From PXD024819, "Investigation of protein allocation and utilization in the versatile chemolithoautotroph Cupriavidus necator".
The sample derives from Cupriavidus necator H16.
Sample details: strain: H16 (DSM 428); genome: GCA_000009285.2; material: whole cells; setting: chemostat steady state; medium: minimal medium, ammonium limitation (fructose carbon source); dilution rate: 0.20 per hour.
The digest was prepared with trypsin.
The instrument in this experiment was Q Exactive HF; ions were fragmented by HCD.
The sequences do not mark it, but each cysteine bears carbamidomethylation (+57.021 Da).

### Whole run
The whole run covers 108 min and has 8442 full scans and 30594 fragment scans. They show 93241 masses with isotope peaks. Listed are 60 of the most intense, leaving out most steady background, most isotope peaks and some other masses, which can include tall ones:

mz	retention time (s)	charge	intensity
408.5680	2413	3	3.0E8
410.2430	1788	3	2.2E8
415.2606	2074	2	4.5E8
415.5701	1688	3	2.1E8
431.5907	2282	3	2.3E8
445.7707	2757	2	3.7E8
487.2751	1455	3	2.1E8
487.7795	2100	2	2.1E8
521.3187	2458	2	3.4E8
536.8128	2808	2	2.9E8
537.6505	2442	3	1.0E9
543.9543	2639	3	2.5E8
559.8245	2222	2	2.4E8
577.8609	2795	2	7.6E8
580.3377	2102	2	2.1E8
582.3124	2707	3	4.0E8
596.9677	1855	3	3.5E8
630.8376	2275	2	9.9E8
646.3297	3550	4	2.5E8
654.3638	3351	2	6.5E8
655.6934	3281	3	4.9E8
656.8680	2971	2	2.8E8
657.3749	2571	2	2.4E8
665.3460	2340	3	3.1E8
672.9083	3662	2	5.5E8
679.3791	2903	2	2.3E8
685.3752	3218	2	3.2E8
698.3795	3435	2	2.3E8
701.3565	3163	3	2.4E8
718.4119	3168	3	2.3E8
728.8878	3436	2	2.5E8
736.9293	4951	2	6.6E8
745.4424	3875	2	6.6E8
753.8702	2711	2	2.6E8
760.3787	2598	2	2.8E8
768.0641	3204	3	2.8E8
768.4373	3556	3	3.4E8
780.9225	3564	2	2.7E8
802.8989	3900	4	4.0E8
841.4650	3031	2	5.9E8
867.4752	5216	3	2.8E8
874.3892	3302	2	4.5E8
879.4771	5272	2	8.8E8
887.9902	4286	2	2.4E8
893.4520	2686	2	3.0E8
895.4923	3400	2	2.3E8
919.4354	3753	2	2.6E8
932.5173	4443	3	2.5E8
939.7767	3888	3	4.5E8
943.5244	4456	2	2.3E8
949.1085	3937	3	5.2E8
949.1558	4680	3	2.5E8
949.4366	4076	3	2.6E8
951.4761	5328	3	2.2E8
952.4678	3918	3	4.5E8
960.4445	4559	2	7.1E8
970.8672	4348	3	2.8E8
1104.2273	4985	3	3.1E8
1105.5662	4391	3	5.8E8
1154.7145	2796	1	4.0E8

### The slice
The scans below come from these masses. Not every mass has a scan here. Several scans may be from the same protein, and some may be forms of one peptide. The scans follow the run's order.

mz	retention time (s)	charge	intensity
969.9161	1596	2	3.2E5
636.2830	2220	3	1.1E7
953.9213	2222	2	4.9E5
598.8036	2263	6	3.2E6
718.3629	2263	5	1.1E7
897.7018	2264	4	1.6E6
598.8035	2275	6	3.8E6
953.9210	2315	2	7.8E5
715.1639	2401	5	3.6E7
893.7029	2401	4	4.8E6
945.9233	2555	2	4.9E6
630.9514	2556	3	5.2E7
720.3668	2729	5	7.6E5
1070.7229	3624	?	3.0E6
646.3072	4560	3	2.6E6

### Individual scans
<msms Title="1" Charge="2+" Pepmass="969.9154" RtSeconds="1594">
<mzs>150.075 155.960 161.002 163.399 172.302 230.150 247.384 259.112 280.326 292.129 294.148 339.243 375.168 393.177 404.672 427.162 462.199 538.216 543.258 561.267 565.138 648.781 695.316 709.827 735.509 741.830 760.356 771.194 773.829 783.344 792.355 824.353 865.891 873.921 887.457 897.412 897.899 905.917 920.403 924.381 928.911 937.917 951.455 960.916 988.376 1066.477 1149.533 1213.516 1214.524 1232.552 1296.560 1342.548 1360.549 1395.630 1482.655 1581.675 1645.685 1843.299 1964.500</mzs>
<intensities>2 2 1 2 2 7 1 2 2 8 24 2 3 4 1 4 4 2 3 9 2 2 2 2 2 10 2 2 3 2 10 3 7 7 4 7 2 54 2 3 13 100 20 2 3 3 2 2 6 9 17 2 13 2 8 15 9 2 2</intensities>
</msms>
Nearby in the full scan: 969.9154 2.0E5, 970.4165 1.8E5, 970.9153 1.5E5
Peak assignments: 294.148: y2, 538.216: y4, 951.455: y8, 1066.477: y9, 1360.549: y11, 773.829: y13^2, 824.353: y14^2, 292.129: b3, 393.177: b4, 988.376: b9, 1645.685: b15, 230.150: y2-CH4SO, 887.457: y8-CH4SO, 1296.560: y11-CH4SO, 1342.548: y11-H2O, 1395.630: y12-CH4SO, 1482.655: y13-CH4SO, 741.830: y13-CH4SO^2, 792.355: y14-CH4SO^2, 375.168: b4-H2O, 462.199: b5-H2O, 561.267: b6-H2O, 937.917: precursor-CH4SO^2, 960.916: precursor-H2O^2
Top hit: SGFTSVMM(+31.99)DGSLREDM(+15.99)K
Estimated probability: 55%
Competing matches: SGFTSVM(+31.99)MDGSLREDM(+15.99)K (35%)
These differ only in where the modification sits.

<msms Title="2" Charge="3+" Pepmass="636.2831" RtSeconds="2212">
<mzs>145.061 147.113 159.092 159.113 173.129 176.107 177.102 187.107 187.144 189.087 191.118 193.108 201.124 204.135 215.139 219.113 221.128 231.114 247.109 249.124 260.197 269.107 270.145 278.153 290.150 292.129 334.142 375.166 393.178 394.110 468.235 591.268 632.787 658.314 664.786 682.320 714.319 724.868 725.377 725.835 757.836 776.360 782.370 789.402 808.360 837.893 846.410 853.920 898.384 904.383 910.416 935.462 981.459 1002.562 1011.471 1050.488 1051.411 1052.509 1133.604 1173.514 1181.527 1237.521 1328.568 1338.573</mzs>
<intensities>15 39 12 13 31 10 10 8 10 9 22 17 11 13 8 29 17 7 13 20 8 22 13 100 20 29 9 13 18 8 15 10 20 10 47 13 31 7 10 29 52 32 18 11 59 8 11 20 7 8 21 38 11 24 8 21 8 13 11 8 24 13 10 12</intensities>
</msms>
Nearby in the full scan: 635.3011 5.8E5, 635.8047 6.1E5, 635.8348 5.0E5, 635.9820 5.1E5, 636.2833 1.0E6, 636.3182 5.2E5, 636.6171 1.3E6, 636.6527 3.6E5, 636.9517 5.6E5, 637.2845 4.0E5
Peak assignments: 147.113: y1, 278.153: y2, 935.462: y8, 468.235: y8^2, 1050.488: y9, 1181.527: y10, 591.268: y10^2, 1328.568: y11, 664.786: y11^2, 714.319: y12^2, 808.360: y14^2, 145.061: b2, 292.129: b3, 393.178: b4, 757.836: b14^2, 632.787: y11-CH4SO^2, 682.320: y12-CH4SO^2, 776.360: y14-CH4SO^2, 375.166: b4-H2O, 159.113: internal SV-CO, 173.129: internal SL-CO, 187.107: internal SV, 189.087: internal TS, 201.124: internal SL, 221.128: internal FT-CO, 231.114: internal FT-H2O, 247.109: internal VM(+15.99), 249.124: internal FT, 334.142: internal SVM(+15.99), 394.110: internal M(+15.99)MD
Top hit: SGFTSVM(+15.99)MDGSLREDMK
Estimated probability: 99%

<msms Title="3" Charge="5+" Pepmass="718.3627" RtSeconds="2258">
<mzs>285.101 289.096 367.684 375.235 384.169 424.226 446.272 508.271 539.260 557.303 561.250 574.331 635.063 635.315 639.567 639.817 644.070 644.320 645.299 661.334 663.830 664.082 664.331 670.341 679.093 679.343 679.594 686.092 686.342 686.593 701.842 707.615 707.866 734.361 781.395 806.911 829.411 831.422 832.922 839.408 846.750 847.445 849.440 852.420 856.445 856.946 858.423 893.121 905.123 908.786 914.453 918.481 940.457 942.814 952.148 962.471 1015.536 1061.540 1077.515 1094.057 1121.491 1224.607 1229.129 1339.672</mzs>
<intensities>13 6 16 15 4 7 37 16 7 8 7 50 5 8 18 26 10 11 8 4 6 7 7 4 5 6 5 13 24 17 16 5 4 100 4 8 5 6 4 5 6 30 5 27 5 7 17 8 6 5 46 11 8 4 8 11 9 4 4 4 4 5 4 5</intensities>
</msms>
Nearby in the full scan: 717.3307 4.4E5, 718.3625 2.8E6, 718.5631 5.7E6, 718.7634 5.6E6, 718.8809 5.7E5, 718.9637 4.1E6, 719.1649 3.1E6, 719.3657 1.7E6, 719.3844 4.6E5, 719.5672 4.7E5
Peak assignments: 375.235: y3, 446.272: y4, 574.331: y5, 734.361: y6, 367.684: y6^2, 847.445: y7, 424.226: y7^2, 918.481: y8, 1015.536: y9, 508.271: y9^2, 285.101: b2, 384.169: b3, 839.408: b8, 940.457: b9, 1077.515: b10, 539.260: b10^2, 645.299: b12^2, 701.842: b13^2, 806.911: b15^2, 856.445: b16^2, 781.395: b21^3, 829.411: b23^3, 858.423: b24^3, 914.453: b26^3, 952.148: b27^3, 557.303: y5-NH3, 1094.057: b20-H2O^2, 289.096: internal CQ, 856.946: b16^2+i
Top hit: HM(+15.99)VLAAAETHPDIPIVLHQDHGSSPAICQASIR
Estimated probability: 99%

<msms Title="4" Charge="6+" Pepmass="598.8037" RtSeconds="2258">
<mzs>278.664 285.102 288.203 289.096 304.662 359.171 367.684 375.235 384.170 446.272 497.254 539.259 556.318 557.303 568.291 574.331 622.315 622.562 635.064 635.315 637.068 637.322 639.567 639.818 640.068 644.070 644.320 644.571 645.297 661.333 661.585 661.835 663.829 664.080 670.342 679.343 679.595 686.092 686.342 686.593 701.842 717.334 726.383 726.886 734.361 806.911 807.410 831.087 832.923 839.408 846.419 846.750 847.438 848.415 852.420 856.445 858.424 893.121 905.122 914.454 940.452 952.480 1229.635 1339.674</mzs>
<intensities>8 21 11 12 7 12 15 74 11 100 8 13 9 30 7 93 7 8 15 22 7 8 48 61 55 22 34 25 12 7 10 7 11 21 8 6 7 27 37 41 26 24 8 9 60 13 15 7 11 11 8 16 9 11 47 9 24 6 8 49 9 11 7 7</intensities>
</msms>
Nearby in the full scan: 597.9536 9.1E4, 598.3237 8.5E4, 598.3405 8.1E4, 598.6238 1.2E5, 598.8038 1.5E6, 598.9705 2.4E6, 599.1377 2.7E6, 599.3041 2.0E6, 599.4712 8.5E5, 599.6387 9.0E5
Same neutral mass as scan 3, at another charge and at about the same time. Recurring here: that scan's b24^3, b26^3, y3, y4, y5, y6, y6^2 and y7.
Peak assignments: 288.203: y2, 375.235: y3, 446.272: y4, 574.331: y5, 734.361: y6, 367.684: y6^2, 847.438: y7, 285.102: b2, 384.170: b3, 497.254: b4, 568.291: b5, 839.408: b8, 940.452: b9, 539.259: b10^2, 645.297: b12^2, 701.842: b13^2, 806.911: b15^2, 856.445: b16^2, 858.424: b24^3, 914.454: b26^3, 556.318: y5-H2O, 557.303: y5-NH3, 278.664: y5-H2O^2, 717.334: y6-NH3, 359.171: y6-NH3^2, 289.096: internal CQ, 807.410: b15^2+i
Top hit: HM(+15.99)VLAAAETHPDIPIVLHQDHGSSPAICQASIR
Estimated probability: 99%

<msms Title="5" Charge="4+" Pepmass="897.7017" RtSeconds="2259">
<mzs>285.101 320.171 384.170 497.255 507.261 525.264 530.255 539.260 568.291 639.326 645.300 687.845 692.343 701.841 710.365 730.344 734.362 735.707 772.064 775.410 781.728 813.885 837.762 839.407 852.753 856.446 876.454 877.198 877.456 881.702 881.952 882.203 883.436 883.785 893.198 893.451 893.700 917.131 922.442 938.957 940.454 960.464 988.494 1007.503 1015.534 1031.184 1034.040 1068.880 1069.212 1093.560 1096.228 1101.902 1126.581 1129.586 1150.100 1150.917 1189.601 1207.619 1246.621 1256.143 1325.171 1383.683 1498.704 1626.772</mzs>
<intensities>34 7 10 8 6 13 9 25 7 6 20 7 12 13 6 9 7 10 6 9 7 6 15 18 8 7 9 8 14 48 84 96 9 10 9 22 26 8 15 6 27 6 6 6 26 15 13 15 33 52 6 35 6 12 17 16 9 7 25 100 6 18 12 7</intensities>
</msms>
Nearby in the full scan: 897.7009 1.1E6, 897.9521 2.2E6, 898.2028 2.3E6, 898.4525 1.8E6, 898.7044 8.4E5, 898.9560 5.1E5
The same neutral mass as scan 3, at another charge and at about the same time. The peaks in common include that scan's b8, b9, b10^2, b12^2, b13^2, b16^2, y6 and y9.
Peak assignments: 734.362: y6, 1015.534: y9, 1189.601: y11, 1246.621: y12, 1383.683: y13, 692.343: y13^2, 1498.704: y14, 1626.772: y15, 813.885: y15^2, 938.957: y17^2, 988.494: y18^2, 1093.560: y20^2, 1150.100: y21^2, 1207.619: y22^2, 1256.143: y23^2, 837.762: y23^3, 917.131: y25^3, 1007.503: y28^3, 1031.184: y29^3, 1068.880: y30^3, 1101.902: y31^3, 1150.917: y32^3, 285.101: b2, 384.170: b3, 497.255: b4, 568.291: b5, 639.326: b6, 320.171: b6^2, 710.365: b7, 839.407: b8, 940.454: b9, 539.260: b10^2, 645.300: b12^2, 701.841: b13^2, 856.446: b16^2, 735.707: b20^3, 775.410: b8-CH4SO, 876.454: b9-CH4SO, 922.442: b9-H2O, 530.255: b10-H2O^2, 881.702: precursor-CH4SO^4, 893.198: precursor-H2O^4, 893.451: precursor-NH3^4, 881.952: precursor-CH4SO^4+i, 882.203: precursor-CH4SO^4+2i, 893.700: precursor-NH3^4+i, 1069.212: y30^3+i
Top hit: HM(+15.99)VLAAAETHPDIPIVLHQDHGSSPAICQASIR
Estimated probability: 99%

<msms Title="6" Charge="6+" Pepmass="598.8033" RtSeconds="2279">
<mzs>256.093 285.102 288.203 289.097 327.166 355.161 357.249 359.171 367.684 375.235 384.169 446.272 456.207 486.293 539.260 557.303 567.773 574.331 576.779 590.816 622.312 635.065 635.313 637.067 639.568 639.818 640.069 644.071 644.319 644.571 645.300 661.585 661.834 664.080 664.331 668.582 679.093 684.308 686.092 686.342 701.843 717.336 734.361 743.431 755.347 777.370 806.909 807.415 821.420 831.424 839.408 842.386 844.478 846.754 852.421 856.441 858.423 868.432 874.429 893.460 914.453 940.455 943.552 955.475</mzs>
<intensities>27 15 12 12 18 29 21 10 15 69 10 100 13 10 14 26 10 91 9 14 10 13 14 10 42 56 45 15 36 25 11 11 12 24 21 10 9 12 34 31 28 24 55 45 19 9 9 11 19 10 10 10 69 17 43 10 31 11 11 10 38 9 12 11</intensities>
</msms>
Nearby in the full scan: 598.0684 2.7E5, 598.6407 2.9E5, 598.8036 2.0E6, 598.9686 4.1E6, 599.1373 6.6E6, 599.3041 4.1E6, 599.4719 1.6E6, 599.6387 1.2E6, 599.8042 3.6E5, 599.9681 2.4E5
Same neutral mass as scan 3, in a different charge state and at about the same time. The peaks in common include scan 3's b16^2, b24^3, b26^3, y3, y4, y5, y6 and y6^2.
Peak assignments: 288.203: y2, 375.235: y3, 446.272: y4, 574.331: y5, 734.361: y6, 367.684: y6^2, 285.102: b2, 384.169: b3, 839.408: b8, 940.455: b9, 539.260: b10^2, 645.300: b12^2, 701.843: b13^2, 806.909: b15^2, 856.441: b16^2, 858.423: b24^3, 914.453: b26^3, 557.303: y5-NH3, 717.336: y6-NH3, 359.171: y6-NH3^2, 807.415: b15^2+i
Top hit: HM(+15.99)VLAAAETHPDIPIVLHQDHGSSPAICQASIR
Estimated probability: 99%

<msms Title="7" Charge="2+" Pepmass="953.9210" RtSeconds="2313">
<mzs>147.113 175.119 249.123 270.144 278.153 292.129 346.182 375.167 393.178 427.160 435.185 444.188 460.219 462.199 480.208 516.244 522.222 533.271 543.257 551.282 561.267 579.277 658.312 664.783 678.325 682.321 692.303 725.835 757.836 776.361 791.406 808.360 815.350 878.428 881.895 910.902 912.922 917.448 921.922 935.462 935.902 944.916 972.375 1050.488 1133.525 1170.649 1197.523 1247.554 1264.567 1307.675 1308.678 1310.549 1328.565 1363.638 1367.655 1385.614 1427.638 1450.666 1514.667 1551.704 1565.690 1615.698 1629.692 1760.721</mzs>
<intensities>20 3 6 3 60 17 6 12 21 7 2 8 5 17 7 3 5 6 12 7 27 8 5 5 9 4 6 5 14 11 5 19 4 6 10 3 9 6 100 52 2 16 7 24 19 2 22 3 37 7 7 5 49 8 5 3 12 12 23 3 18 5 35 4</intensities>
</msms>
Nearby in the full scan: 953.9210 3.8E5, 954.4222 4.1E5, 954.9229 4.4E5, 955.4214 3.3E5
The same neutral mass as scan 2, in a different charge state, but 2 min later. A modification may sit on another residue here, which would move the fragments between the two sites. The peaks in common include scan 2's b14^2, y1, y2, y8, y9, y11, y11^2 and y14^2.
Peak assignments: 147.113: y1, 278.153: y2, 522.222: y4, 678.325: y5, 791.406: y6, 878.428: y7, 935.462: y8, 1050.488: y9, 1197.523: y10, 1328.565: y11, 664.783: y11^2, 1427.638: y12, 1615.698: y14, 808.360: y14^2, 881.895: y15^2, 292.129: b3, 393.178: b4, 480.208: b5, 579.277: b6, 972.375: b9, 1385.614: b13, 1514.667: b14, 757.836: b14^2, 1629.692: b15, 815.350: b15^2, 1760.721: b16, 917.448: y8-H2O, 1133.525: y10-CH4SO, 1264.567: y11-CH4SO, 1310.549: y11-H2O, 1363.638: y12-CH4SO, 1450.666: y13-CH4SO, 1551.704: y14-CH4SO, 776.361: y14-CH4SO^2, 375.167: b4-H2O, 462.199: b5-H2O, 561.267: b6-H2O, 692.303: b7-H2O, 1565.690: b15-CH4SO, 551.282: a6, 921.922: precursor-CH4SO^2, 944.916: precursor-H2O^2, 249.123: internal FT
Top hit: SGFTSVMM(+15.99)DGSLREDMK
Estimated probability: 99%

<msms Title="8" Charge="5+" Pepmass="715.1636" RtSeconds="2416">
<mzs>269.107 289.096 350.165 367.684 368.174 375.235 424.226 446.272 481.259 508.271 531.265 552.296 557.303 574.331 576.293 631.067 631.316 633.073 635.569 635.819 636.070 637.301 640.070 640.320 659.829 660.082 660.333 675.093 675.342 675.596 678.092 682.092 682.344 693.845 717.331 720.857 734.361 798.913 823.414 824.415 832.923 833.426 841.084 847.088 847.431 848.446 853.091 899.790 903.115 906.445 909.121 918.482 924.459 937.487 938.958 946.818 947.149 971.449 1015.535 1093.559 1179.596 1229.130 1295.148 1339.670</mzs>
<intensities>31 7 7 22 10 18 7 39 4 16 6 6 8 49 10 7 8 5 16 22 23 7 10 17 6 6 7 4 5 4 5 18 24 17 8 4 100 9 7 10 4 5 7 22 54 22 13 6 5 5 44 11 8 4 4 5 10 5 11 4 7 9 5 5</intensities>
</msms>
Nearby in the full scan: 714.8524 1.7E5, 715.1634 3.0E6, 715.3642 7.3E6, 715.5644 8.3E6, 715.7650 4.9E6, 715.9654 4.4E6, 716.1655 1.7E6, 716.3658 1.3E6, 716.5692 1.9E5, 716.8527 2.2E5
Relative to scan 6, the neutral mass is about 15.99 Da lighter. The peaks in common include that scan's y3, y4, y5, y6 and y6^2. Shifted by that mass, divided by the ion's charge: that scan's b2 to 269.107, b3 to 368.174, b8 to 823.414, b9 to 924.459, b10^2 to 531.265.
Peak assignments: 375.235: y3, 446.272: y4, 574.331: y5, 734.361: y6, 367.684: y6^2, 424.226: y7^2, 918.482: y8, 1015.535: y9, 508.271: y9^2, 938.958: y17^2, 1093.559: y20^2, 269.107: b2, 368.174: b3, 481.259: b4, 552.296: b5, 823.414: b8, 924.459: b9, 531.265: b10^2, 637.301: b12^2, 693.845: b13^2, 798.913: b15^2, 848.446: b16^2, 853.091: b24^3, 909.121: b26^3, 946.818: b27^3, 557.303: y5-NH3, 717.331: y6-NH3, 350.165: b3-H2O, 906.445: b9-H2O, 289.096: internal CQ, 947.149: b27^3+i
Top hit: HMVLAAAETHPDIPIVLHQDHGSSPAICQASIR
Estimated probability: 99%

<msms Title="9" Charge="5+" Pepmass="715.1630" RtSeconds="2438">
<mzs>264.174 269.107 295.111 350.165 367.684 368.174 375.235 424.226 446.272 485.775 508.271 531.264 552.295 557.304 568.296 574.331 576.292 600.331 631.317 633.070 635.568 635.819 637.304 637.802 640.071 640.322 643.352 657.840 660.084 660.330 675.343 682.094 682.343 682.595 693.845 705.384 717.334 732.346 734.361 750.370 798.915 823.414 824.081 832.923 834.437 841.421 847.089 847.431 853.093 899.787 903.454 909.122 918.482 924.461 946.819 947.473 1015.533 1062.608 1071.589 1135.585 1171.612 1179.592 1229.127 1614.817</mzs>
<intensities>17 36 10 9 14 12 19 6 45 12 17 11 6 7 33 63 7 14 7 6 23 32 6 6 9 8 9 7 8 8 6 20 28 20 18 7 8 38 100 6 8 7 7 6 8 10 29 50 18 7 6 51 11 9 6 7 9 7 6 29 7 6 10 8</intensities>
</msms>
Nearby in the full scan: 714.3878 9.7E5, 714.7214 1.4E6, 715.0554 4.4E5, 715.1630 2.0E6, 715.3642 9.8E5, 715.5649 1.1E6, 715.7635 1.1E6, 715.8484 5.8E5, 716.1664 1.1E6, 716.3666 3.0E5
Same precursor as scan 8 and at about the same time. Shared peaks include that scan's y4, y5, y6, y6^2, y7^2, y8, y9 and y9^2.
Peak assignments: 375.235: y3, 446.272: y4, 574.331: y5, 734.361: y6, 367.684: y6^2, 424.226: y7^2, 918.482: y8, 1015.533: y9, 508.271: y9^2, 269.107: b2, 368.174: b3, 552.295: b5, 823.414: b8, 924.461: b9, 531.264: b10^2, 637.304: b12^2, 693.845: b13^2, 798.915: b15^2, 824.081: b23^3, 853.093: b24^3, 909.122: b26^3, 946.819: b27^3, 557.304: y5-NH3, 717.334: y6-NH3, 350.165: b3-H2O, 637.802: b12^2+i
Top hit: HMVLAAAETHPDIPIVLHQDHGSSPAICQASIR
Estimated probability: 99%

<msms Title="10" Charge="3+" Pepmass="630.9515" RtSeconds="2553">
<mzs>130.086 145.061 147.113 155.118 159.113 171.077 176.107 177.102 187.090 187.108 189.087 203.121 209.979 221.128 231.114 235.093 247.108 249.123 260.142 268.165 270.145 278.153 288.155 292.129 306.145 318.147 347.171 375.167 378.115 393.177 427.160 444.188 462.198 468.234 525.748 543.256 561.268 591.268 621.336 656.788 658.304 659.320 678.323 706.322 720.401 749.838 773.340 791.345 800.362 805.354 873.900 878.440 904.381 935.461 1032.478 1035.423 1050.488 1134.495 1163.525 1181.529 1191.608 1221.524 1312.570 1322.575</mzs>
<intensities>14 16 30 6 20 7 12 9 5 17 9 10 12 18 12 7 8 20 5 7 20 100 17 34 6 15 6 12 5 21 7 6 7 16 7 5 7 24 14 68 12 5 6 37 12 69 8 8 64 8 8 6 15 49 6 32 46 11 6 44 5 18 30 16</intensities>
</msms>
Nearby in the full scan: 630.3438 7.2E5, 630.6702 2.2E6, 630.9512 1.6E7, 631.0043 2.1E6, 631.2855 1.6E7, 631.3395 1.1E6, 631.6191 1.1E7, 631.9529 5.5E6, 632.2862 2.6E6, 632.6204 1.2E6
Compared with scan 7, the neutral mass is about 15.99 Da lighter. Recurring here: scan 7's b3, b4, y1, y2, y5, y7, y8 and y9. Moved by the same mass, divided by the ion's charge: that scan's b14^2 to 749.838, y10 to 1181.529, y11 to 1312.570, y11^2 to 656.788, y14^2 to 800.362.
Peak assignments: 147.113: y1, 278.153: y2, 678.323: y5, 878.440: y7, 935.461: y8, 468.234: y8^2, 1050.488: y9, 525.748: y9^2, 1181.529: y10, 591.268: y10^2, 1312.570: y11, 656.788: y11^2, 706.322: y12^2, 800.362: y14^2, 873.900: y15^2, 145.061: b2, 292.129: b3, 393.177: b4, 749.838: b14^2, 130.086: y1-NH3, 260.142: y2-H2O, 1032.478: y9-H2O, 1163.525: y10-H2O, 375.167: b4-H2O, 462.198: b5-H2O, 561.268: b6-H2O, 159.113: internal SV-CO, 171.077: internal TS-H2O, 187.108: internal SV, 189.087: internal TS, 203.121: internal VM-CO, 221.128: internal FT-CO, 231.114: internal VM, 249.123: internal FT, 270.145: internal TSV-H2O, 288.155: internal TSV, 306.145: internal GFT, 318.147: internal SVM, 378.115: internal MMD
Top hit: SGFTSVMMDGSLREDMK
Estimated probability: 99%

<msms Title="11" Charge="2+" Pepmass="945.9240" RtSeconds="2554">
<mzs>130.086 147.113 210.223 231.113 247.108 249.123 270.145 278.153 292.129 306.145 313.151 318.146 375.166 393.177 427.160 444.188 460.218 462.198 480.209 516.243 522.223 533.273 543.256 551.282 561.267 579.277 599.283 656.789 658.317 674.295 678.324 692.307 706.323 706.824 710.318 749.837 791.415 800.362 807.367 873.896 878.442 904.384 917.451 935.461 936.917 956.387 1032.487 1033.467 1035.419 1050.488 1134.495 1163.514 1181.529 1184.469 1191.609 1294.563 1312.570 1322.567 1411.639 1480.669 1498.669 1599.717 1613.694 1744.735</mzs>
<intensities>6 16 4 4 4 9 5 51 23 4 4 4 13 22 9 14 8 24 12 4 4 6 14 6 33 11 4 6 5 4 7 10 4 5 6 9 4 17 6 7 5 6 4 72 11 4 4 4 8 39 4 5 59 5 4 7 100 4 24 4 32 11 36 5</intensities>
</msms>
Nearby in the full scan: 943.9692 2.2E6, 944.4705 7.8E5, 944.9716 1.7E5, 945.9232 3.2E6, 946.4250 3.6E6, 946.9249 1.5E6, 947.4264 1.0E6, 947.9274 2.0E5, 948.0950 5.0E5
Same neutral mass as scan 10, at another charge and at about the same time. Shared peaks include that scan's y8, y9, y10, y11, y11^2, y12^2, y14^2 and y15^2.
Peak assignments: 147.113: y1, 278.153: y2, 522.223: y4, 678.324: y5, 791.415: y6, 878.442: y7, 935.461: y8, 1050.488: y9, 1181.529: y10, 1312.570: y11, 656.789: y11^2, 1411.639: y12, 706.323: y12^2, 1599.717: y14, 800.362: y14^2, 873.896: y15^2, 292.129: b3, 393.177: b4, 480.209: b5, 579.277: b6, 710.318: b7, 956.387: b9, 1498.669: b14, 749.837: b14^2, 1613.694: b15, 1744.735: b16, 130.086: y1-NH3, 917.451: y8-H2O, 1032.487: y9-H2O, 1033.467: y9-NH3, 1163.514: y10-H2O, 1294.563: y11-H2O, 375.166: b4-H2O, 462.198: b5-H2O, 561.267: b6-H2O, 692.307: b7-H2O, 1480.669: b14-H2O, 551.282: a6, 936.917: precursor-H2O^2, 231.113: internal FT-H2O, 249.123: internal FT, 306.145: internal GFT, 318.146: internal SVM, 706.824: y12^2+i
Top hit: SGFTSVMMDGSLREDMK
Estimated probability: 99%

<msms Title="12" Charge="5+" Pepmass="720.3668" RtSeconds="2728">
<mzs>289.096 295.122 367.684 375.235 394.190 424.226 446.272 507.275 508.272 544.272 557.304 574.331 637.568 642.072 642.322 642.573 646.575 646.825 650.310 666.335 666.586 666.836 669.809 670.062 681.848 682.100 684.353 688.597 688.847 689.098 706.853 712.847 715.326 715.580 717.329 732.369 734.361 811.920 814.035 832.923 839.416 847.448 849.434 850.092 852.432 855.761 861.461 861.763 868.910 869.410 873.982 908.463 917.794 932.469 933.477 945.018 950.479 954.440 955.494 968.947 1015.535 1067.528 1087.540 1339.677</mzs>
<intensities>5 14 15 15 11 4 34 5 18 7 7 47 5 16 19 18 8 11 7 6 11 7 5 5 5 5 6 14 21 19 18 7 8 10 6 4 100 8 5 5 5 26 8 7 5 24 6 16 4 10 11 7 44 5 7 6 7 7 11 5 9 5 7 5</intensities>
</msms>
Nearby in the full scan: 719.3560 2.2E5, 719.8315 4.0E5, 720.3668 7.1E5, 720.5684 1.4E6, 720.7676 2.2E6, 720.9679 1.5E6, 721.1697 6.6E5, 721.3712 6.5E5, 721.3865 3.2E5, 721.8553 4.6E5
Against scan 8, the neutral mass is about 26.02 Da heavier. The peaks in common include that scan's y3, y4, y5, y6, y6^2, y7^2, y9 and y9^2. Moved by the same mass: that scan's b2 to 295.122, b3 to 394.190, b4 to 507.275, b8 to 849.434, b9 to 950.479.
Peak assignments: 375.235: y3, 446.272: y4, 574.331: y5, 734.361: y6, 367.684: y6^2, 847.448: y7, 424.226: y7^2, 1015.535: y9, 508.272: y9^2, 295.122: b2, 394.190: b3, 507.275: b4, 849.434: b8, 950.479: b9, 1087.540: b10, 544.272: b10^2, 650.310: b12^2, 706.853: b13^2, 811.920: b15^2, 861.461: b16^2, 861.763: b24^3, 917.794: b26^3, 955.494: b27^3, 557.304: y5-NH3, 717.329: y6-NH3, 932.469: b9-H2O, 289.096: internal CQ
Top hit: (+26.02)-HMVLAAAETHPDIPIVLHQDHGSSPAICQASIR
Estimated probability: 80%

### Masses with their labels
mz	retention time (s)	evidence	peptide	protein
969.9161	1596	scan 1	SGFTSVMM(+31.99)DGSLREDM(+15.99)K (site uncertain)	cbbAC (or a close relative)
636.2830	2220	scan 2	SGFTSVM(+15.99)MDGSLREDMK	cbbAC (or a close relative)
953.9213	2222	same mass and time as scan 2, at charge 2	SGFTSVM(+15.99)MDGSLREDMK	cbbAC (or a close relative)
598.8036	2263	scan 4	HM(+15.99)VLAAAETHPDIPIVLHQDHGSSPAICQASIR	cbbAC
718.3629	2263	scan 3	HM(+15.99)VLAAAETHPDIPIVLHQDHGSSPAICQASIR	cbbAC
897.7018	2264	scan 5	HM(+15.99)VLAAAETHPDIPIVLHQDHGSSPAICQASIR	cbbAC
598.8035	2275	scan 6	HM(+15.99)VLAAAETHPDIPIVLHQDHGSSPAICQASIR	cbbAC
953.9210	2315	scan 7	SGFTSVMM(+15.99)DGSLREDMK	cbbAC (or a close relative)
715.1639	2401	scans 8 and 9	HMVLAAAETHPDIPIVLHQDHGSSPAICQASIR	cbbAC
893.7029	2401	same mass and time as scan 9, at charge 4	HMVLAAAETHPDIPIVLHQDHGSSPAICQASIR	cbbAC
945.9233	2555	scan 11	SGFTSVMMDGSLREDMK	cbbAC (or a close relative)
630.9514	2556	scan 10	SGFTSVMMDGSLREDMK	cbbAC (or a close relative)
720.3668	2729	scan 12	(+26.02)-HMVLAAAETHPDIPIVLHQDHGSSPAICQASIR (uncertain)	cbbAC, if the peptide is right
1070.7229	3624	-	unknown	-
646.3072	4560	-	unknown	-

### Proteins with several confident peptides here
- Scans 1, 2, 3, 4, 5, 6, 7, 8, 9, 10 and 11: 2 peptides of Fructose-bisphosphate aldolase, chromosomal (cbbAC, Q59100). These scans cover residues 64-113 of its 345 residues. 1 of the peptides could also come from a close relative. Scan 12 may belong here too.